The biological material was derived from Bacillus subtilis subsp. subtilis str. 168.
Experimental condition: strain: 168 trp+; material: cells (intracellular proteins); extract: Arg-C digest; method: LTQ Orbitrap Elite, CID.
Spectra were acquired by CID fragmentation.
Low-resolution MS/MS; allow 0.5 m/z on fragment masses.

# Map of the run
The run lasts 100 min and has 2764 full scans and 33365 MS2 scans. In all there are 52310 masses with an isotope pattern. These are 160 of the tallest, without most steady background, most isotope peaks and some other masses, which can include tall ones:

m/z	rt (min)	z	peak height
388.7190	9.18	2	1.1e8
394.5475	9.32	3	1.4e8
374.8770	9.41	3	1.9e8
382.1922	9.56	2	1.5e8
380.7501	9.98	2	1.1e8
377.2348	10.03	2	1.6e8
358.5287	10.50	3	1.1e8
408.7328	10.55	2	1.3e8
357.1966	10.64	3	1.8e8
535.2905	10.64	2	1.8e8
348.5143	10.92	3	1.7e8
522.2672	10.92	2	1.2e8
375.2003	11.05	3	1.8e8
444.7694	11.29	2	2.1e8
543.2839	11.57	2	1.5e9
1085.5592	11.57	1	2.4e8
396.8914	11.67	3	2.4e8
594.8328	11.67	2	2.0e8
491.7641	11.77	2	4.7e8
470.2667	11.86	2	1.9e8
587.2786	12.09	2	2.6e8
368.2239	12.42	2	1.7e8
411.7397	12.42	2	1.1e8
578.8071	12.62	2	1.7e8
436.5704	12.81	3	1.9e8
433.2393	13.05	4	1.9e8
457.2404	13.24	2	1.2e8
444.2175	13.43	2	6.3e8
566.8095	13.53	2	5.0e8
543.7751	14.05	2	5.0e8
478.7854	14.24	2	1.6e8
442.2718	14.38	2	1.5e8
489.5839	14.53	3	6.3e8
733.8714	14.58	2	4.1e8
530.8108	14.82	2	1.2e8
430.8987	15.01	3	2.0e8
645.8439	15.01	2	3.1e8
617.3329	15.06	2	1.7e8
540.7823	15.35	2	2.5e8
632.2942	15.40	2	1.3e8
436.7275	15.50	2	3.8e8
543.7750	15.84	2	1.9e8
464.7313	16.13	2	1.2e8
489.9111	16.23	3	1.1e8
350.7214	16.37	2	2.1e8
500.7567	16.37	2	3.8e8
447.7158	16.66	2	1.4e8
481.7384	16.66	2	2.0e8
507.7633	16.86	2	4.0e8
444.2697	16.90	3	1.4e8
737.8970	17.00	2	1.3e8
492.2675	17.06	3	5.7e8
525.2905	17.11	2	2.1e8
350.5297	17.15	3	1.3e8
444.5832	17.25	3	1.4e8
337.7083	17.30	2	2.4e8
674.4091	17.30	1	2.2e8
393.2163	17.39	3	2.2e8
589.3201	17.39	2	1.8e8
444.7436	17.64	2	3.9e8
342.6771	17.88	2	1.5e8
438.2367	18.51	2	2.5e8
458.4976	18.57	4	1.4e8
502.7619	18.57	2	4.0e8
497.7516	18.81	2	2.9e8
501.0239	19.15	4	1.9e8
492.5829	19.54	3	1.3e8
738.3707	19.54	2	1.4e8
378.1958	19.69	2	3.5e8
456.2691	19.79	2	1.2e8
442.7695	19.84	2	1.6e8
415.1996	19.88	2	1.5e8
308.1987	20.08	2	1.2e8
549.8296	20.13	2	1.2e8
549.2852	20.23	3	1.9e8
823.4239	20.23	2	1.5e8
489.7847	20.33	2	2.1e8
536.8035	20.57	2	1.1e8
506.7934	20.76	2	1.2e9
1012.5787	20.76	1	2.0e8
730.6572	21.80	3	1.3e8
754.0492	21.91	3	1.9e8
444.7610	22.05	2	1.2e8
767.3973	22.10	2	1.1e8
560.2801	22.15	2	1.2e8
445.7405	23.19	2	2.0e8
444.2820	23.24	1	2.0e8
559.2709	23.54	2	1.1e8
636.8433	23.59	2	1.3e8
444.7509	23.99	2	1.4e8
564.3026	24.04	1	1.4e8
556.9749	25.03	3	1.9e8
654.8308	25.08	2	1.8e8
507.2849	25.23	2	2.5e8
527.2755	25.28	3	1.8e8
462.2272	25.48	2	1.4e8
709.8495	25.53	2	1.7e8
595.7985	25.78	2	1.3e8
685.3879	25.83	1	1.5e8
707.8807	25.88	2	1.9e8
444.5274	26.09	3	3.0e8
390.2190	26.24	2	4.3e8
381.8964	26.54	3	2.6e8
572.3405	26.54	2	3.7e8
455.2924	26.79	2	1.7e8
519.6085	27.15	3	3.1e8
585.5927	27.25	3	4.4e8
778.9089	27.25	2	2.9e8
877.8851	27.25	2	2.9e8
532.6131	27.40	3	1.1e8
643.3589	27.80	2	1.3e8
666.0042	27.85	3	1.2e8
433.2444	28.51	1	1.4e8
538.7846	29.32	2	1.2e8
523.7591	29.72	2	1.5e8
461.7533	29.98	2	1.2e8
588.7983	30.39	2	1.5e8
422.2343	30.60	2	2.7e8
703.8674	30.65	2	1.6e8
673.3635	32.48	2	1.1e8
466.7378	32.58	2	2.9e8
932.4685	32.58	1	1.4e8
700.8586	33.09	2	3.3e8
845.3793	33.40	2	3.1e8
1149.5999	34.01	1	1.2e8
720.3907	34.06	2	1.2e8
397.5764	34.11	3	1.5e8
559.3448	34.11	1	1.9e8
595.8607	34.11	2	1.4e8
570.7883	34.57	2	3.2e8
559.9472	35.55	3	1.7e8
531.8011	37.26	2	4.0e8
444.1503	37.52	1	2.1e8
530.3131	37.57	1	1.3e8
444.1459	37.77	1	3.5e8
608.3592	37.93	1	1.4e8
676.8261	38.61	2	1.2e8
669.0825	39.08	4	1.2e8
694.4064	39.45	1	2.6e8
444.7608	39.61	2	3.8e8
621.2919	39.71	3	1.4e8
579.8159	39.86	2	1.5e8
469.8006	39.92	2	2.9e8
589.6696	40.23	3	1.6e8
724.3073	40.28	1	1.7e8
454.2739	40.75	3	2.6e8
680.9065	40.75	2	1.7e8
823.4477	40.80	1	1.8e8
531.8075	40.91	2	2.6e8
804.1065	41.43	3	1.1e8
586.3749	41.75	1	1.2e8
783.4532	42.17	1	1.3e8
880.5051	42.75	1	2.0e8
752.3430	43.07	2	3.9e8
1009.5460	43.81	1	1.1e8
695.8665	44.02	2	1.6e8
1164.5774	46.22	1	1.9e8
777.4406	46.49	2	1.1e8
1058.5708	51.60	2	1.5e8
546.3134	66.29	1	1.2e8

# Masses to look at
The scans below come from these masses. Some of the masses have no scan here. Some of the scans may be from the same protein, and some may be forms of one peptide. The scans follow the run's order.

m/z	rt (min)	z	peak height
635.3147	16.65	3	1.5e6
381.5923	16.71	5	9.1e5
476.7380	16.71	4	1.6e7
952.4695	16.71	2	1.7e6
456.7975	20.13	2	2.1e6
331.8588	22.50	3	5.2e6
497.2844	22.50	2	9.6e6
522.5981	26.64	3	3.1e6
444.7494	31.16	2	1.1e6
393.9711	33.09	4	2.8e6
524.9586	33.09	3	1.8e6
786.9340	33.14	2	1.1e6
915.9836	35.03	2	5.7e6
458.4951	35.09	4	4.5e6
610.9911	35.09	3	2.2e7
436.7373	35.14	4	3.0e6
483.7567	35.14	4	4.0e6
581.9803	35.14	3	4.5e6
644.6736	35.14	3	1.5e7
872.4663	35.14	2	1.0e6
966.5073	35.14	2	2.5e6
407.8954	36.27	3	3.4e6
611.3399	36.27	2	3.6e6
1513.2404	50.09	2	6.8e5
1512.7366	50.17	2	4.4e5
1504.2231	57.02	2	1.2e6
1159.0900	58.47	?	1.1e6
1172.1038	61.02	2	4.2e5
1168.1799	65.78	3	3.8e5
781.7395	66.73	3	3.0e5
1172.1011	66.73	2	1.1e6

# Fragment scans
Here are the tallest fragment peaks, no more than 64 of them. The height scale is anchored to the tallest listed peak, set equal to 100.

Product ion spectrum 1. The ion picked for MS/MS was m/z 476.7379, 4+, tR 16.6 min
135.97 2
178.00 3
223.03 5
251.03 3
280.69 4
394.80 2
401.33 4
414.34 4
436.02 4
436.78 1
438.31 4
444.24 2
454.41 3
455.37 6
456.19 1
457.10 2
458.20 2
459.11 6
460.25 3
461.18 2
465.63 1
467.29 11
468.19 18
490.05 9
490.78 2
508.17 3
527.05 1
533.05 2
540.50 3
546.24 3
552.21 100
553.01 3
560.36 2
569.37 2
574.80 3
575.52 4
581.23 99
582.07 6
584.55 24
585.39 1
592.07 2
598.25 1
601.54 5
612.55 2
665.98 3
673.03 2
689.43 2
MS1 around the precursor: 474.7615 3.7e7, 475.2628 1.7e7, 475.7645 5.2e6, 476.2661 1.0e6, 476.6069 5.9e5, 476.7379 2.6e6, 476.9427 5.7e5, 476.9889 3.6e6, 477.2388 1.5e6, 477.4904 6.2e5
Likeliest peptide: YSGEHEWVKVEGEKAR
Confidence: 99%
From: Glycine cleavage system H protein (gcvH, O32174)
Ions assigned:
- 601.54: y10++
- 665.98: y11++
- 490.05: y12+++
- 552.21: y14+++
- 581.23: y15+++
- 251.03: b2
- 673.03: b11++
- 468.19: b12+++
- 223.03: a2

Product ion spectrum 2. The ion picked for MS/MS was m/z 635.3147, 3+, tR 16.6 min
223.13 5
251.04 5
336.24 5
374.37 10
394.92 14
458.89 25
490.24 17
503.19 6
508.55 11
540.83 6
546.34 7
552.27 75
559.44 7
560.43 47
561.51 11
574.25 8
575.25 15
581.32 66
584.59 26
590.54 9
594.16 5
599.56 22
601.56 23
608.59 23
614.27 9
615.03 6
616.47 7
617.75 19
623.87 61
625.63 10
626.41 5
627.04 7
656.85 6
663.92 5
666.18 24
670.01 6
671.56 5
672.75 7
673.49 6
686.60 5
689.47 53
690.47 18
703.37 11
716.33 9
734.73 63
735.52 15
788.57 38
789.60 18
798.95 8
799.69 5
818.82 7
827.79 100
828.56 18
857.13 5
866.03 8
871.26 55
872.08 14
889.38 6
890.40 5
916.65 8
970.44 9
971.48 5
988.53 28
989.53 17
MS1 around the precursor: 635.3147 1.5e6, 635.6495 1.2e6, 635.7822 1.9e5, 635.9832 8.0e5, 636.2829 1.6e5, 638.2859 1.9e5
The same neutral mass as scan 1, at another charge and at about the same time. Recurring here: scan 1's b2, y10++, y11++, y12+++, y14+++ and y15+++.
Likeliest peptide: YSGEHEWVKVEGEKAR
Confidence: 99%
From: Glycine cleavage system H protein (gcvH, O32174)
Ions assigned:
- 374.37: y3
- 560.43: y5
- 689.47: y6
- 788.57: y7
- 394.92: y7++
- 916.65: y8
- 458.89: y8++
- 508.55: y9++
- 601.56: y10++
- 666.18: y11++
- 734.73: y12++
- 490.24: y12+++
- 798.95: y13++
- 827.79: y14++
- 552.27: y14+++
- 871.26: y15++
- 581.32: y15+++
- 251.04: b2
- 574.25: b5
- 703.37: b6
- 889.38: b7
- 988.53: b8
- 608.59: b10++
- 970.44: b8-H2O
- 599.56: b10-H2O++
- 223.13: a2
- 561.51: y5 iso1
- 690.47: y6 iso1
- 789.60: y7 iso1
- 890.40: b7 iso1
- 971.48: b8-H2O iso1
- 989.53: b8 iso1

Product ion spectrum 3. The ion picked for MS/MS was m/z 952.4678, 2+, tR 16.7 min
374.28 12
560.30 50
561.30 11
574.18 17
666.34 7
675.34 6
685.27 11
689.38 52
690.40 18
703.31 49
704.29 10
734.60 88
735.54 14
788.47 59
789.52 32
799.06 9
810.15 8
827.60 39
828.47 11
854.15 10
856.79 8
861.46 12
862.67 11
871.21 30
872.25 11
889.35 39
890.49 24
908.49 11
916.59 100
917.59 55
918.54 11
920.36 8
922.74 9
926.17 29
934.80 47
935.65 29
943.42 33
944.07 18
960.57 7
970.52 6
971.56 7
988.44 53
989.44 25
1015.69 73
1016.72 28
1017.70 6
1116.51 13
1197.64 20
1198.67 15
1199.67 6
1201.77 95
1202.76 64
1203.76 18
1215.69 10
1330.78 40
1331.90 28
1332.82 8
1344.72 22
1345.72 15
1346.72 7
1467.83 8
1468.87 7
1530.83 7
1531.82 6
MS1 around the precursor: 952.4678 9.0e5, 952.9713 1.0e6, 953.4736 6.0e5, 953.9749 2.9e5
The same neutral mass as scan 2, in a different charge state and at about the same time. Recurring here: that scan's y5, y6, y7, y8, y12++, y13++, y14++ and y15++.
Likeliest peptide: YSGEHEWVKVEGEKAR
Confidence: 99%
From: Glycine cleavage system H protein (gcvH, O32174)
Ions assigned:
- 374.28: y3
- 560.30: y5
- 689.38: y6
- 788.47: y7
- 916.59: y8
- 1015.69: y9
- 1201.77: y10
- 1330.78: y11
- 1467.83: y12
- 734.60: y12++
- 799.06: y13++
- 827.60: y14++
- 871.21: y15++
- 574.18: b5
- 703.31: b6
- 889.35: b7
- 988.44: b8
- 1116.51: b9
- 1215.69: b10
- 1344.72: b11
- 1530.83: b13
- 685.27: b6-H2O
- 970.52: b8-H2O
- 1197.64: b10-H2O
- 675.34: a6
- 861.46: a7
- 960.57: a8
- 943.42: precursor-H2O++
- 561.30: y5 iso1
- 690.40: y6 iso1
- 704.29: b6 iso1
- 789.52: y7 iso1
- 890.49: b7 iso1
- 917.59: y8 iso1
- 989.44: b8 iso1
- 1016.72: y9 iso1
- 1198.67: b10-H2O iso1
- 1202.76: y10 iso1
- 1331.90: y11 iso1
- 1345.72: b11 iso1
- 1468.87: y12 iso1
- 1531.82: b13 iso1

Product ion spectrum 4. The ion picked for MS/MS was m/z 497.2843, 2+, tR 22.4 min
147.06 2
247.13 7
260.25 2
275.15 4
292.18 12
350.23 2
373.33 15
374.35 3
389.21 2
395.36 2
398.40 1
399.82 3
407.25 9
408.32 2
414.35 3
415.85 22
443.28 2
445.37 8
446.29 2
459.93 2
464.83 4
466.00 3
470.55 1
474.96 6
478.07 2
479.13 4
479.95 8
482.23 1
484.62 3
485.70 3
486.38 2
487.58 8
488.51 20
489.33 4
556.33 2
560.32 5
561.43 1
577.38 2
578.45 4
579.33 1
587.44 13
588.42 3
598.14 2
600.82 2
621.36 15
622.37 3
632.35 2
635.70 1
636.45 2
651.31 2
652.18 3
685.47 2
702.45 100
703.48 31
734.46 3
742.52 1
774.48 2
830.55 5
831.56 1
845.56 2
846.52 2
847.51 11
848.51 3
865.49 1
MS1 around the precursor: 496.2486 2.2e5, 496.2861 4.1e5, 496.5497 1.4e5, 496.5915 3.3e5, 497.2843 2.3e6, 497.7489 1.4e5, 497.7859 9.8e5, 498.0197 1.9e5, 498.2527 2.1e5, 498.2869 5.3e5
Likeliest peptide: YKDVDLLK
Confidence: 99%
From: Small ribosomal subunit protein bS18 (rpsR, P21475)
Ions assigned:
- 147.06: y1
- 260.25: y2
- 373.33: y3
- 587.44: y5
- 702.45: y6
- 415.85: y7++
- 292.18: b2
- 407.25: b3
- 621.36: b5
- 734.46: b6
- 847.51: b7
- 275.15: b2-NH3
- 488.51: precursor-H2O++
- 374.35: y3 iso1
- 408.32: b3 iso1
- 588.42: y5 iso1
- 622.37: b5 iso1
- 703.48: y6 iso1
- 848.51: b7 iso1

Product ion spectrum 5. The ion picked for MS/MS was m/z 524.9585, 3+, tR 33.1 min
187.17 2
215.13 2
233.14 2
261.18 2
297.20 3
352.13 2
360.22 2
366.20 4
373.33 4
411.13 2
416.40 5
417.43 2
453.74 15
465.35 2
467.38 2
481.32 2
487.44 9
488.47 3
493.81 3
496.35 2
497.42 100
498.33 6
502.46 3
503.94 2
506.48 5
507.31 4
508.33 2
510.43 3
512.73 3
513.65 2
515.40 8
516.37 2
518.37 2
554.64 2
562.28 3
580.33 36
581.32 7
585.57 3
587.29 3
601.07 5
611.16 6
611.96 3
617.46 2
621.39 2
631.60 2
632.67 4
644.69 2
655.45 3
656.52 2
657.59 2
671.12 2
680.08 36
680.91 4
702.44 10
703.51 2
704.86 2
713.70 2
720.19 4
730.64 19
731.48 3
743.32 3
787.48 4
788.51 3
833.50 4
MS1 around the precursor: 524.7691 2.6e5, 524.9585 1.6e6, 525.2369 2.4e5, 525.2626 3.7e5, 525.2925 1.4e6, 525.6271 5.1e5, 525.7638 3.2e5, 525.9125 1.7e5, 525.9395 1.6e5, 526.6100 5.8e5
Relative to scan 4, this peptide measures about 579.30 Da heavier. Recurring here: scan 4's y3, y5 and y6.
Likeliest peptide: ITHIDYKDVDLLK
Confidence: 99%
From: Small ribosomal subunit protein bS18 (rpsR, P21475)
Ions assigned:
- 373.33: y3
- 587.29: y5
- 702.44: y6
- 497.42: y8++
- 680.08: y11++
- 453.74: y11+++
- 730.64: y12++
- 487.44: y12+++
- 465.35: b4
- 580.33: b5
- 743.32: b6
- 493.81: b8++
- 562.28: b5-H2O
- 581.32: b5 iso1
- 703.51: y6 iso1

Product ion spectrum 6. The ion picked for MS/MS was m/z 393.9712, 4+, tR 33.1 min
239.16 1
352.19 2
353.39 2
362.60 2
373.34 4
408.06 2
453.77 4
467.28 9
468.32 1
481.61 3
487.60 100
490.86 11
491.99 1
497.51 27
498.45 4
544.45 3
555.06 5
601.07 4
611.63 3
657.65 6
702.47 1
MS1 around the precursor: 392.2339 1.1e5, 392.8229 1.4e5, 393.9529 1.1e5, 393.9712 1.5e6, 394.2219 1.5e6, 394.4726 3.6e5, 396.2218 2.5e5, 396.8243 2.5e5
The same neutral mass as scan 5, at another charge and at about the same time. Shared peaks include that scan's y3, y6, y8++, y11+++ and y12+++.
Likeliest peptide: ITHIDYKDVDLLK
Confidence: 99%
From: Small ribosomal subunit protein bS18 (rpsR, P21475)
Ions assigned:
- 373.34: y3
- 702.47: y6
- 497.51: y8++
- 555.06: y9++
- 611.63: y10++
- 453.77: y11+++
- 487.60: y12+++
- 601.07: b10++
- 657.65: b11++

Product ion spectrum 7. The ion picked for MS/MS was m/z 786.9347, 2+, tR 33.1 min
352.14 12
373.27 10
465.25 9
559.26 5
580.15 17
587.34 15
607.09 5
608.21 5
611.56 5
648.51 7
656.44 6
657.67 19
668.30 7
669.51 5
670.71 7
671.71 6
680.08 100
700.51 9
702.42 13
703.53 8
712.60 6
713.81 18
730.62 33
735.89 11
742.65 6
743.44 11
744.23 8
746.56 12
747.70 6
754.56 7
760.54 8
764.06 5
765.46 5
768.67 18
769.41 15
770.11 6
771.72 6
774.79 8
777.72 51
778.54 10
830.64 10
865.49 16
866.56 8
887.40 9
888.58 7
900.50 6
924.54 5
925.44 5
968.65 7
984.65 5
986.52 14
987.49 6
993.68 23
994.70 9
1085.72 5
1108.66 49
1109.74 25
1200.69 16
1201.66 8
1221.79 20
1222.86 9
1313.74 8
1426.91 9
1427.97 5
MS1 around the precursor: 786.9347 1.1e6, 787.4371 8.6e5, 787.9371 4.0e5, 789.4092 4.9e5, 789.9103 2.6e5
Same neutral mass as scan 6, at another charge and at about the same time. Recurring here: that scan's b11++, y3, y6 and y10++.
Likeliest peptide: ITHIDYKDVDLLK
Confidence: 99%
From: Small ribosomal subunit protein bS18 (rpsR, P21475)
Ions assigned:
- 373.27: y3
- 587.34: y5
- 702.42: y6
- 830.64: y7
- 993.68: y8
- 1108.66: y9
- 1221.79: y10
- 611.56: y10++
- 680.08: y11++
- 730.62: y12++
- 352.14: b3
- 465.25: b4
- 580.15: b5
- 743.44: b6
- 986.52: b8
- 1085.72: b9
- 1200.69: b10
- 1313.74: b11
- 657.67: b11++
- 1426.91: b12
- 968.65: b8-H2O
- 777.72: precursor-H2O++
- 987.49: b8 iso1
- 994.70: y8 iso1
- 1109.74: y9 iso1
- 1201.66: b10 iso1
- 1222.86: y10 iso1
- 1427.97: b12 iso1

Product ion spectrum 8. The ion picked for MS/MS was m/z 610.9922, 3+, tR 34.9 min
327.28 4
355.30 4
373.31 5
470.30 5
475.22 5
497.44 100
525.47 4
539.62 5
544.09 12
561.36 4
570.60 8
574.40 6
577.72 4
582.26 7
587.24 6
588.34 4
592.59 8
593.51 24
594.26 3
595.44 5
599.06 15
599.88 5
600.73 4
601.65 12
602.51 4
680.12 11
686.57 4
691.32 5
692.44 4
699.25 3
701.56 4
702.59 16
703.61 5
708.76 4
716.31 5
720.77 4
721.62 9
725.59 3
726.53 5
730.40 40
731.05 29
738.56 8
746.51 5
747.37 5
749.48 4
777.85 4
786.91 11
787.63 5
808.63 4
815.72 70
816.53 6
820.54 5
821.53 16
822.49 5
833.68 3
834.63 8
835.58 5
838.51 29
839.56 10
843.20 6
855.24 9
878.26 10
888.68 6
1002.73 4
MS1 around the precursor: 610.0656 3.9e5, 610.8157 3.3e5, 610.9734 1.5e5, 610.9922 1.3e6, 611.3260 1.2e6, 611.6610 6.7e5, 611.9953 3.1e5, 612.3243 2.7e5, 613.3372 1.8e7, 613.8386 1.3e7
Against scan 6, the neutral mass is about 258.10 Da heavier. Shared peaks include scan 6's y3, y6 and y8++.
Likeliest peptide: SNGITHIDYKDVDLLK
Confidence: 99%
From: Small ribosomal subunit protein bS18 (rpsR, P21475)
Ions assigned:
- 373.31: y3
- 702.59: y6
- 497.44: y8++
- 680.12: y11++
- 815.72: y14++
- 544.09: y14+++
- 838.51: b8
- 703.61: y6 iso1
- 839.56: b8 iso1

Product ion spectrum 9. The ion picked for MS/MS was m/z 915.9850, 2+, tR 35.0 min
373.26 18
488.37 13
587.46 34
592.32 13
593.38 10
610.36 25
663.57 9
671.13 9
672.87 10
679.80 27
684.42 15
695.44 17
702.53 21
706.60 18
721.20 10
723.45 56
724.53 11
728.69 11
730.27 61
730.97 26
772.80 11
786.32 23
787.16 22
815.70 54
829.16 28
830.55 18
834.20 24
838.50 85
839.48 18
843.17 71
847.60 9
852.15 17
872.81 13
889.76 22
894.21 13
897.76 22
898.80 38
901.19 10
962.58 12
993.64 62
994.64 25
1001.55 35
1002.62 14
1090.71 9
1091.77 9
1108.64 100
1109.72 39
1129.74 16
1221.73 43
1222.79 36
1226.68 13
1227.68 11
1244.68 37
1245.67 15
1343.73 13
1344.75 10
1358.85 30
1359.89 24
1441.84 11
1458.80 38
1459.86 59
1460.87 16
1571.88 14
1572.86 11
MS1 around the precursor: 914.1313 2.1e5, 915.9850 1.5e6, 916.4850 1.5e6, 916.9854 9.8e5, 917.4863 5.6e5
The same neutral mass as scan 8, in a different charge state and at about the same time. The peaks in common include scan 8's b8, y3, y6 and y14++.
Likeliest peptide: SNGITHIDYKDVDLLK
Confidence: 99%
From: Small ribosomal subunit protein bS18 (rpsR, P21475)
Ions assigned:
- 373.26: y3
- 488.37: y4
- 587.46: y5
- 702.53: y6
- 830.55: y7
- 993.64: y8
- 1108.64: y9
- 1221.73: y10
- 1358.85: y11
- 1459.86: y12
- 815.70: y14++
- 872.81: y15++
- 610.36: b6
- 723.45: b7
- 838.50: b8
- 1001.55: b9
- 1129.74: b10
- 1244.68: b11
- 1343.73: b12
- 1458.80: b13
- 1571.88: b14
- 843.17: b15++
- 684.42: y6-H2O
- 592.32: b6-H2O
- 1226.68: b11-H2O
- 695.44: a7
- 730.27: y12++ or b13++
- 724.53: b7 iso1
- 839.48: b8 iso1
- 994.64: y8 iso1
- 1002.62: b9 iso1
- 1109.72: y9 iso1
- 1222.79: y10 iso1
- 1245.67: b11 iso1
- 1344.75: b12 iso1
- 1359.89: y11 iso1
- 1460.87: y12 iso1

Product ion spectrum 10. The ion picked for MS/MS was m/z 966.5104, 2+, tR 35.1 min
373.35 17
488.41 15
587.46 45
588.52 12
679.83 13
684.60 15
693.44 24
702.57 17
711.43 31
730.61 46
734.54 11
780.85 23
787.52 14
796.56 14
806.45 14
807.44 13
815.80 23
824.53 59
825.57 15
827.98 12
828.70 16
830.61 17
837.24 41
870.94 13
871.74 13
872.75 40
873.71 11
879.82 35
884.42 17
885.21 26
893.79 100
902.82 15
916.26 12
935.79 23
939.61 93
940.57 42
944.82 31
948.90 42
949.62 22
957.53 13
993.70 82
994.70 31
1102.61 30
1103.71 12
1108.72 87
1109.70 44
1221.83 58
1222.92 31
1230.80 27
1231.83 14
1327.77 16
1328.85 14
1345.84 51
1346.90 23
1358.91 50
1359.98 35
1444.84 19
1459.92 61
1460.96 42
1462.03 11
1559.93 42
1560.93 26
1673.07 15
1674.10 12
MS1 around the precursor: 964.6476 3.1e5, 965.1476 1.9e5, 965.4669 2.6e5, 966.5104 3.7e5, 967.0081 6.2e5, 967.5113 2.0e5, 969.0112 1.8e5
Compared with scan 9, the neutral mass is about 101.05 Da heavier. The peaks in common include that scan's y7, y8, y9, y10, y11, y12, y14++ and y15++. Shifted by that mass: scan 9's b6 to 711.43 (b7 here), b7 to 824.53 (b8 here), b8 to 939.61 (b9 here), b9 to 1102.61 (b10 here), b10 to 1230.80 (b11 here).
Likeliest peptide: TSNGITHIDYKDVDLLK
Confidence: 99%
From: Small ribosomal subunit protein bS18 (rpsR, P21475)
Ions assigned:
- 373.35: y3
- 488.41: y4
- 587.46: y5
- 702.57: y6
- 830.61: y7
- 993.70: y8
- 1108.72: y9
- 1221.83: y10
- 1358.91: y11
- 1459.92: y12
- 730.61: y12++
- 815.80: y14++
- 872.75: y15++
- 916.26: y16++
- 711.43: b7
- 824.53: b8
- 939.61: b9
- 1102.61: b10
- 1230.80: b11
- 1345.84: b12
- 1444.84: b13
- 1559.93: b14
- 1673.07: b15
- 837.24: b15++
- 893.79: b16++
- 684.60: y6-H2O
- 693.44: b7-H2O
- 806.45: b8-H2O
- 1327.77: b12-H2O
- 796.56: a8
- 957.53: precursor-H2O++
- 588.52: y5 iso1
- 825.57: b8 iso1
- 940.57: b9 iso1
- 994.70: y8 iso1
- 1103.71: b10 iso1
- 1109.70: y9 iso1
- 1222.92: y10 iso1
- 1231.83: b11 iso1
- 1328.85: b12-H2O iso1
- 1346.90: b12 iso1
- 1359.98: y11 iso1
- 1460.96: y12 iso1
- 1560.93: b14 iso1
- 1674.10: b15 iso1

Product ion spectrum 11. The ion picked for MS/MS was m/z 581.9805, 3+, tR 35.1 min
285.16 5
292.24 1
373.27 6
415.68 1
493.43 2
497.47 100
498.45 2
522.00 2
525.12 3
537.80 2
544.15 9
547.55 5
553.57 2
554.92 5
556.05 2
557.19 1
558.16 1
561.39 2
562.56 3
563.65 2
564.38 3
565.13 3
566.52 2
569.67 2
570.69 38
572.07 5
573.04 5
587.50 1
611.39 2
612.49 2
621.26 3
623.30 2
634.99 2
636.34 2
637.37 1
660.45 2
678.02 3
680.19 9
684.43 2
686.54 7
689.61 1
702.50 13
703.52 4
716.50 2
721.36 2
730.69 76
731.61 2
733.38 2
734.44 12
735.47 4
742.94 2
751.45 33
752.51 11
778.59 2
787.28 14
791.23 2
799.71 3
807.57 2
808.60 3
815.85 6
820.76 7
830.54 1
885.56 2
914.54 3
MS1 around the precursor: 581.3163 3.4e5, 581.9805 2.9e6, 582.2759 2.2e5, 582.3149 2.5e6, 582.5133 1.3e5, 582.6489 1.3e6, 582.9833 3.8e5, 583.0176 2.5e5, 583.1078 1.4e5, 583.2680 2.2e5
Relative to scan 8, this peptide measures about 87.04 Da lighter. Shared peaks include scan 8's y3, y6, y8++, y11++ and y14+++. Shifted by that mass: scan 8's b8 to 751.45 (b7 here).
Likeliest peptide: NGITHIDYKDVDLLK
Confidence: 99%
From: Small ribosomal subunit protein bS18 (rpsR, P21475)
Ions assigned:
- 373.27: y3
- 702.50: y6
- 497.47: y8++
- 554.92: y9++
- 611.39: y10++
- 680.19: y11++
- 730.69: y12++
- 787.28: y13++
- 544.15: y14+++
- 285.16: b3
- 751.45: b7
- 914.54: b8
- 522.00: b9++
- 686.54: b12++
- 570.69: b10-H2O++ or b10-NH3++
- 703.52: y6 iso1
- 752.51: b7 iso1

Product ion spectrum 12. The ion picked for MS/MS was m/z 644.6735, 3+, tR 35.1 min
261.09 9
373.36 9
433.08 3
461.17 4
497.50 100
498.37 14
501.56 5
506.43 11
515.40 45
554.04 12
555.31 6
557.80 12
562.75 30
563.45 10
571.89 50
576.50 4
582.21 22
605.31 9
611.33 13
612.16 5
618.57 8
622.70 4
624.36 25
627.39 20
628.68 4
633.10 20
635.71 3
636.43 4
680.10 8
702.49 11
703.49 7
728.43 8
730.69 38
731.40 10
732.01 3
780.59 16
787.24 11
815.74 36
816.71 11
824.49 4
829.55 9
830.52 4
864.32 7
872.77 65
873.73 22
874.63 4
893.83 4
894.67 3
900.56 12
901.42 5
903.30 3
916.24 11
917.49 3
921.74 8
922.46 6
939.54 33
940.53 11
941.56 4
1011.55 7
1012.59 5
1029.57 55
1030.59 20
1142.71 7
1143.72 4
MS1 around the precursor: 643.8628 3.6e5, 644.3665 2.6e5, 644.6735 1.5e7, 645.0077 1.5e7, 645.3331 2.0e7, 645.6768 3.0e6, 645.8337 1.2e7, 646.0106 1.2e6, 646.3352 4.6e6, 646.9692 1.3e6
The same neutral mass as scan 10, in a different charge state and at about the same time. Shared peaks include that scan's b8, b9, y3, y6, y12++, y14++, y15++ and y16++.
Likeliest peptide: TSNGITHIDYKDVDLLK
Confidence: 99%
From: Small ribosomal subunit protein bS18 (rpsR, P21475)
Ions assigned:
- 373.36: y3
- 702.49: y6
- 497.50: y8++
- 680.10: y11++
- 730.69: y12++
- 787.24: y13++
- 815.74: y14++
- 872.77: y15++
- 582.21: y15+++
- 916.24: y16++
- 824.49: b8
- 939.54: b9
- 780.59: b14++
- 922.46: b9-NH3
- 611.33: y10++ or y16+++
- 940.53: b9 iso1

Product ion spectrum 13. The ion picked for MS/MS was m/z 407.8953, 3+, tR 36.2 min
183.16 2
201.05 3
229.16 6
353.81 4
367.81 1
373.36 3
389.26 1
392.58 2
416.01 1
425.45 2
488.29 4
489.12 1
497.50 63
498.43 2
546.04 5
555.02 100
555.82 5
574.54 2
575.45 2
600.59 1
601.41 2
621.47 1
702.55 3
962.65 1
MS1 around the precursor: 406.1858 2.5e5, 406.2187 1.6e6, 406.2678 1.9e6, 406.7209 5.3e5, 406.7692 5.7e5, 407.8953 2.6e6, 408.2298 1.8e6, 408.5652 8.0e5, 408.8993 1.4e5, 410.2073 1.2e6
Against scan 4, this peptide measures about 228.11 Da heavier. The peaks in common include that scan's y3 and y6. Shifted by that mass: scan 4's b6 to 962.65 (b8 here).
Likeliest peptide: IDYKDVDLLK
Confidence: 99%
From: Small ribosomal subunit protein bS18 (rpsR, P21475)
Ions assigned:
- 373.36: y3
- 702.55: y6
- 497.50: y8++
- 555.02: y9++
- 229.16: b2
- 962.65: b8
- 546.04: y9-H2O++
- 201.05: a2

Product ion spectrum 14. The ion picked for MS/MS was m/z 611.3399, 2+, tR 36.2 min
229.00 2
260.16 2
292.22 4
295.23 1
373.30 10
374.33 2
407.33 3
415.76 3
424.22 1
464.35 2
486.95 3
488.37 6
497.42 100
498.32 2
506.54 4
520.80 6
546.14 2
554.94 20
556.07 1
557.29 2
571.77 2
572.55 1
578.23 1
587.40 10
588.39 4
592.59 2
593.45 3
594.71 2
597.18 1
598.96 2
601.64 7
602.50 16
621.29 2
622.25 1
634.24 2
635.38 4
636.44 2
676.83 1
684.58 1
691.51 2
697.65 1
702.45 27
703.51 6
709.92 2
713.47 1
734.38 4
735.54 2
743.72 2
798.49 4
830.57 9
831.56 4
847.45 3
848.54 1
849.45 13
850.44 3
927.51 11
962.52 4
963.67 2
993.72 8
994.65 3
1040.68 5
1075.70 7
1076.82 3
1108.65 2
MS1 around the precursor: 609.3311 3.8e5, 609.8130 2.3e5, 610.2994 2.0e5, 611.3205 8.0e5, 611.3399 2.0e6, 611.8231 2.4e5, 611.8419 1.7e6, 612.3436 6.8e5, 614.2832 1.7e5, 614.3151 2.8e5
Same neutral mass as scan 13, at another charge and at about the same time. Shared peaks include that scan's b8, y3, y6, y8++ and y9++.
Likeliest peptide: IDYKDVDLLK
Confidence: 99%
From: Small ribosomal subunit protein bS18 (rpsR, P21475)
Ions assigned:
- 373.30: y3
- 488.37: y4
- 587.40: y5
- 702.45: y6
- 830.57: y7
- 415.76: y7++
- 993.72: y8
- 497.42: y8++
- 554.94: y9++
- 635.38: b5
- 734.38: b6
- 849.45: b7
- 962.52: b8
- 1075.70: b9
- 602.50: precursor-H2O++
- 374.33: y3 iso1
- 588.39: y5 iso1
- 636.44: b5 iso1
- 703.51: y6 iso1
- 735.54: b6 iso1
- 850.44: b7 iso1
- 963.67: b8 iso1
- 994.65: y8 iso1
- 1076.82: b9 iso1

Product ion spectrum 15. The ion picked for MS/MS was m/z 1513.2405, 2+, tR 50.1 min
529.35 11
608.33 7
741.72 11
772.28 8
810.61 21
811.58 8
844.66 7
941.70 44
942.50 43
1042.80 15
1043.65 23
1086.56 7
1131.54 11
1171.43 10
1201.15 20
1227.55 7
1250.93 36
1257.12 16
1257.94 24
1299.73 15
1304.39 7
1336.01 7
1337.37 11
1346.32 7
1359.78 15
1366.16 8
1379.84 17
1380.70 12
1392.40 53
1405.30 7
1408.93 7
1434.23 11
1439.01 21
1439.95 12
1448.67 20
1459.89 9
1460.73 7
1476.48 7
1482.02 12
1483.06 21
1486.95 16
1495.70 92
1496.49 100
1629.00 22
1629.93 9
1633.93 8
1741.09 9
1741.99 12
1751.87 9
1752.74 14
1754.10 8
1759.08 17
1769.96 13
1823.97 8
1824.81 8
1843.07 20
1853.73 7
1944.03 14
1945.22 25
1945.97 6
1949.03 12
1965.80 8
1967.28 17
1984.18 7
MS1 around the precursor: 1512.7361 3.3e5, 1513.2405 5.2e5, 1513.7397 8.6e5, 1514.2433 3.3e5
Likeliest peptide: unassigned

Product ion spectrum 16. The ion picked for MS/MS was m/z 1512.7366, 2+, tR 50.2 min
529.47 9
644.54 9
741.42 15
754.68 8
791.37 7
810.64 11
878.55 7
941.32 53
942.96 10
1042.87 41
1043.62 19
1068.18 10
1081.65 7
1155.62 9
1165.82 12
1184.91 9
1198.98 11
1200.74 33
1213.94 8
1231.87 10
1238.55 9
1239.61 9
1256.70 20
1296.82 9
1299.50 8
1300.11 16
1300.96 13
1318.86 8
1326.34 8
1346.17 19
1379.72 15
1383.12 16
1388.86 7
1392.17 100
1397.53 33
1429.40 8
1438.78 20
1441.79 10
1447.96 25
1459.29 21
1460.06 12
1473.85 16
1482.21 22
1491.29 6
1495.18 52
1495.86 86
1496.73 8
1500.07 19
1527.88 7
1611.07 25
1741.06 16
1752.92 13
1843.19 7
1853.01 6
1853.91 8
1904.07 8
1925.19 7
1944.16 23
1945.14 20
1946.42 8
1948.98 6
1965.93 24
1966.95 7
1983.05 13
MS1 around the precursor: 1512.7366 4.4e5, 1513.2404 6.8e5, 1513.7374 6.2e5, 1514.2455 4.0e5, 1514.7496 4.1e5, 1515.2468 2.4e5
Likeliest peptide: QNPGEVC(+57.02)PAKWEEGGETLTPSLDLVGKI
Confidence: 90%
From: Alkyl hydroperoxide reductase C (ahpC, P80239)
Ions assigned:
- 529.47: y5
- 644.54: y6
- 941.32: y9
- 1042.87: y10
- 1155.62: y11
- 1256.70: y12
- 1500.07: y15
- 1944.16: y18
- 1200.74: y22++
- 1392.17: y26++
- 1081.65: b10
- 1983.05: b18
- 1611.07: y16-H2O
- 1741.06: y17-NH3
- 1379.72: b12-NH3
- 1853.01: b17-NH3
- 1965.93: b18-NH3
- 1853.91: b17-NH3 iso1
- 1945.14: y18 iso1
- 1966.95: b18-NH3 iso1

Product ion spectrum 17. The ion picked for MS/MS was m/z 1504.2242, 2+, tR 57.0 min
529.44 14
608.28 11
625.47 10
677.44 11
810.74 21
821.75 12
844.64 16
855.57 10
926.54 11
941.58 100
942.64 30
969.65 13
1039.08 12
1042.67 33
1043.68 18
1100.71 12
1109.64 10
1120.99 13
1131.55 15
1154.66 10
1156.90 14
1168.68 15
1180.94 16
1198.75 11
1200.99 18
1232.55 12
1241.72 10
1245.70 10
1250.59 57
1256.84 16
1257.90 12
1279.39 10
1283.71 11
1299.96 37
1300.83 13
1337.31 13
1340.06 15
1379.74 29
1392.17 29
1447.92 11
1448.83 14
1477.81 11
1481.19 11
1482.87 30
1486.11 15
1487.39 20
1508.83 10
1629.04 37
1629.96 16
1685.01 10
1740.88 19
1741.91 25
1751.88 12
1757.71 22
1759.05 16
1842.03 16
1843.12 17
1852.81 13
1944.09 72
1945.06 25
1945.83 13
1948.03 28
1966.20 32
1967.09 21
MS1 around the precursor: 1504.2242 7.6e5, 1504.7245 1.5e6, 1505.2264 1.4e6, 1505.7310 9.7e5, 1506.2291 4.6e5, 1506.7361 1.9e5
Relative to scan 16, this peptide measures about 17.02 Da lighter. Shared peaks include that scan's y5, y9, y10, y12, y18 and y22++. Shifted by that mass: that scan's b18 to 1966.20.
Likeliest peptide: (-17.03)-QNPGEVC(+57.02)PAKWEEGGETLTPSLDLVGKI
Confidence: 99%
From: Alkyl hydroperoxide reductase C (ahpC, P80239)
Ions assigned:
- 529.44: y5
- 844.64: y8
- 941.58: y9
- 1042.67: y10
- 1256.84: y12
- 1629.04: y16
- 1944.09: y18
- 1120.99: y21++
- 1200.99: y22++
- 1448.83: y27++
- 608.28: b6
- 1250.59: b11
- 1379.74: b12
- 1508.83: b13
- 1751.88: b16
- 1852.81: b17
- 1966.20: b18
- 1482.87: y15-NH3
- 1740.88: y17-NH3
- 1232.55: b11-H2O
- 1948.03: b18-H2O
- 942.64: y9 iso1
- 1043.68: y10 iso1
- 1257.90: y12 iso1
- 1629.96: y16 iso1
- 1741.91: y17-NH3 iso1
- 1945.06: y18 iso1
- 1967.09: b18 iso1

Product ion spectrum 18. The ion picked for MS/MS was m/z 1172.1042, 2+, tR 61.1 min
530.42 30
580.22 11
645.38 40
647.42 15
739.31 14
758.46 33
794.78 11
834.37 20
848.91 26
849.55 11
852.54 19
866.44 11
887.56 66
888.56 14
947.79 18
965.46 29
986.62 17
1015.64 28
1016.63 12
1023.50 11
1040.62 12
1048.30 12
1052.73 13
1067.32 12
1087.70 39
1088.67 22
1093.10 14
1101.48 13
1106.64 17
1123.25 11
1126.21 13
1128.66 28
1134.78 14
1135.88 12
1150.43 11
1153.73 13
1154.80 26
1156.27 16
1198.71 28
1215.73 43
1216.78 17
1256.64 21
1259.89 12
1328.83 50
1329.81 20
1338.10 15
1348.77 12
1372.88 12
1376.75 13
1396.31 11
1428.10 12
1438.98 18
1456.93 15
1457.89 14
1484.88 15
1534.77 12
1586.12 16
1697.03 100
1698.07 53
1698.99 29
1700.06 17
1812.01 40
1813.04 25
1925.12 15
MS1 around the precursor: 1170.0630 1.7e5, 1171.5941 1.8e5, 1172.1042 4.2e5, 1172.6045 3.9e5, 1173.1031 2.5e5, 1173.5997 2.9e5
Likeliest peptide: GTFIIDPDGVIQTVEIN(+0.98)AGGIGR
Confidence: 95%
From: Alkyl hydroperoxide reductase C (ahpC, P80239)
Ions assigned:
- 530.42: y6
- 645.38: y7
- 758.46: y8
- 887.56: y9
- 986.62: y10
- 1087.70: y11
- 1215.73: y12
- 1328.83: y13
- 1484.88: y15
- 1697.03: y17
- 1812.01: y18
- 1925.12: y19
- 1093.10: y21++
- 647.42: b6
- 1015.64: b10
- 1128.66: b11
- 1256.64: b12
- 1456.93: b14
- 1698.99: b16
- 1198.71: y12-NH3
- 1016.63: b10 iso1
- 1088.67: y11 iso1
- 1216.78: y12 iso1
- 1329.81: y13 iso1
- 1457.89: b14 iso1
- 1698.07: y17 iso1
- 1700.06: b16 iso1
- 1813.04: y18 iso1

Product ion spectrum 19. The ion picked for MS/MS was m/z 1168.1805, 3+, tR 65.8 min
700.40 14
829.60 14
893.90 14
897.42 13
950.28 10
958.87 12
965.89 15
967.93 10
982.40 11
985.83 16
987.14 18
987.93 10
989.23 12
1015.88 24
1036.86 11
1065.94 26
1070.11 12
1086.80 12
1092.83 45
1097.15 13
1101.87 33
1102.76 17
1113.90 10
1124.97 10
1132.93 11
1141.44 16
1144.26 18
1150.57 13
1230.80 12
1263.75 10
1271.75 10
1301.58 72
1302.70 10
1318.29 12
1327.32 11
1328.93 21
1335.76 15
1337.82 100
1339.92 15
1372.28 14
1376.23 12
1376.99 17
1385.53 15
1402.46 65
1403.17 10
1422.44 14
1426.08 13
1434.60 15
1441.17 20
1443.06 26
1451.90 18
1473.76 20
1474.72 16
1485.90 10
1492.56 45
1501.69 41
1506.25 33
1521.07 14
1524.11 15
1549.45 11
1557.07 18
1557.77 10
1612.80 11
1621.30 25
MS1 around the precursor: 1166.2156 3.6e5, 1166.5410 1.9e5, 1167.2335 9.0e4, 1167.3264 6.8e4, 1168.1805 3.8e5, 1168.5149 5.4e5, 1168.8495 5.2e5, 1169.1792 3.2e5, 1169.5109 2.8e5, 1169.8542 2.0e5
Likeliest peptide: AWMIVVEPSDASEIEKLMTAEQYEEMTQED
Confidence: 90%
From: Glycine cleavage system H protein (gcvH, O32174)
Ions assigned:
- 1301.58: y10
- 1473.76: y12
- 1337.82: y23++
- 1402.46: y24++
- 1451.90: y25++
- 1557.77: y27++
- 700.40: b6
- 950.28: b17++
- 1015.88: b18++
- 1065.94: b19++
- 1101.87: b20++
- 1376.23: b24++
- 1506.25: b26++
- 1092.83: b20-H2O++
- 829.60: b15++ or b7
- 1302.70: y10 iso1
- 1474.72: y12 iso1

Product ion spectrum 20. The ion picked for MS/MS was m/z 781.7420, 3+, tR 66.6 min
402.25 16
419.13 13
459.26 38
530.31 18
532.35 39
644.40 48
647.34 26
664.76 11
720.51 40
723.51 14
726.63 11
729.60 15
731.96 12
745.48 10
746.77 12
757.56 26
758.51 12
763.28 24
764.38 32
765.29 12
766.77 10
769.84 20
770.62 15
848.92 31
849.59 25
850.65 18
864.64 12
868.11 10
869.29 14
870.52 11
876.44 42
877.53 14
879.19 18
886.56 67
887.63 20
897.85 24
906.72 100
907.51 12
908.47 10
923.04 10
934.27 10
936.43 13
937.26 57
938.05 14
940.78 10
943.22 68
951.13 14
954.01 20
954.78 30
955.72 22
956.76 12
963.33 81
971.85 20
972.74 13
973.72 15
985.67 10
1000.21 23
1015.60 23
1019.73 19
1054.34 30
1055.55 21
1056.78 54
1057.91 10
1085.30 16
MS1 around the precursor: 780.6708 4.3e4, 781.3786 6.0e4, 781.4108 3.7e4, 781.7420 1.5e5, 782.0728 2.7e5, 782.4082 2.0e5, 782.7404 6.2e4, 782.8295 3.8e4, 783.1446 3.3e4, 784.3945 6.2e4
Same neutral mass as scan 18, at another charge, but 6 min later. A modification may sit on another residue here, which would move the fragments between the two sites. The peaks in common include that scan's b6, b10 and y6.
Likeliest peptide: GTFIIDPDGVIQ(+0.98)TVEINAGGIGR
Confidence: 95%
From: Alkyl hydroperoxide reductase C (ahpC, P80239)
Ions assigned:
- 402.25: y4
- 459.26: y5
- 530.31: y6
- 644.40: y7
- 757.56: y8
- 886.56: y9
- 985.67: y10
- 848.92: y17++
- 906.72: y18++
- 963.33: y19++
- 1019.73: y20++
- 532.35: b5
- 647.34: b6
- 1015.60: b10
- 729.60: b14++
- 943.22: b18++
- 1000.21: b20++
- 1056.78: b21++
- 1085.30: b22++
- 720.51: b14-H2O++
- 758.51: y8 iso1
- 887.63: y9 iso1

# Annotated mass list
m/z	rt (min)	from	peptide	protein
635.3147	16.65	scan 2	YSGEHEWVKVEGEKAR	gcvH
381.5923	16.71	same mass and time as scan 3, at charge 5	YSGEHEWVKVEGEKAR	gcvH
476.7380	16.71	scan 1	YSGEHEWVKVEGEKAR	gcvH
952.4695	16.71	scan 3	YSGEHEWVKVEGEKAR	gcvH
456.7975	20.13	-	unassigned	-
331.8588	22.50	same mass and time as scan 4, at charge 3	YKDVDLLK	rpsR
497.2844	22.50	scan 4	YKDVDLLK	rpsR
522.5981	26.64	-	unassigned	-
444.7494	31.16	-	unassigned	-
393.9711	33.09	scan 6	ITHIDYKDVDLLK	rpsR
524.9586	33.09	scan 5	ITHIDYKDVDLLK	rpsR
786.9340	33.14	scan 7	ITHIDYKDVDLLK	rpsR
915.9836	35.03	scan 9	SNGITHIDYKDVDLLK	rpsR
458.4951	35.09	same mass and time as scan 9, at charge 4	SNGITHIDYKDVDLLK	rpsR
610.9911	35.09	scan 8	SNGITHIDYKDVDLLK	rpsR
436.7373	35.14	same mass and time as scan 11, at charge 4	NGITHIDYKDVDLLK	rpsR
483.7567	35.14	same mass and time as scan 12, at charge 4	TSNGITHIDYKDVDLLK	rpsR
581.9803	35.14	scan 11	NGITHIDYKDVDLLK	rpsR
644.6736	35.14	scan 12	TSNGITHIDYKDVDLLK	rpsR
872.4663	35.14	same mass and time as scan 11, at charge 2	NGITHIDYKDVDLLK	rpsR
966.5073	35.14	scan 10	TSNGITHIDYKDVDLLK	rpsR
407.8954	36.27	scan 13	IDYKDVDLLK	rpsR
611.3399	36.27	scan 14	IDYKDVDLLK	rpsR
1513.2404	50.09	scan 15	unassigned	-
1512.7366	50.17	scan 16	QNPGEVC(+57.02)PAKWEEGGETLTPSLDLVGKI	ahpC
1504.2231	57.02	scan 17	(-17.03)-QNPGEVC(+57.02)PAKWEEGGETLTPSLDLVGKI	ahpC
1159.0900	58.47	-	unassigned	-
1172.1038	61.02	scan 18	GTFIIDPDGVIQTVEIN(+0.98)AGGIGR	ahpC
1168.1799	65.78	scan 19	AWMIVVEPSDASEIEKLMTAEQYEEMTQED	gcvH
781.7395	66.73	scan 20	GTFIIDPDGVIQ(+0.98)TVEINAGGIGR	ahpC
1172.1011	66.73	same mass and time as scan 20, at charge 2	GTFIIDPDGVIQ(+0.98)TVEINAGGIGR	ahpC

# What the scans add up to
- Scans 1, 2, 3 and 19: 2 peptides of Glycine cleavage system H protein (gcvH, O32174). These scans cover residues 9-24 and 98-127 of its 127 residues.
- Scans 4, 5, 6, 7, 8, 9, 10, 11, 12, 13 and 14: 6 peptides of Small ribosomal subunit protein bS18 (rpsR, P21475). These scans cover residues 19-35 of its 79 residues.
- Scans 16, 17, 18 and 20: 2 peptides of Alkyl hydroperoxide reductase C (ahpC, P80239). These scans cover residues 121-143 and 160-187 of its 187 residues.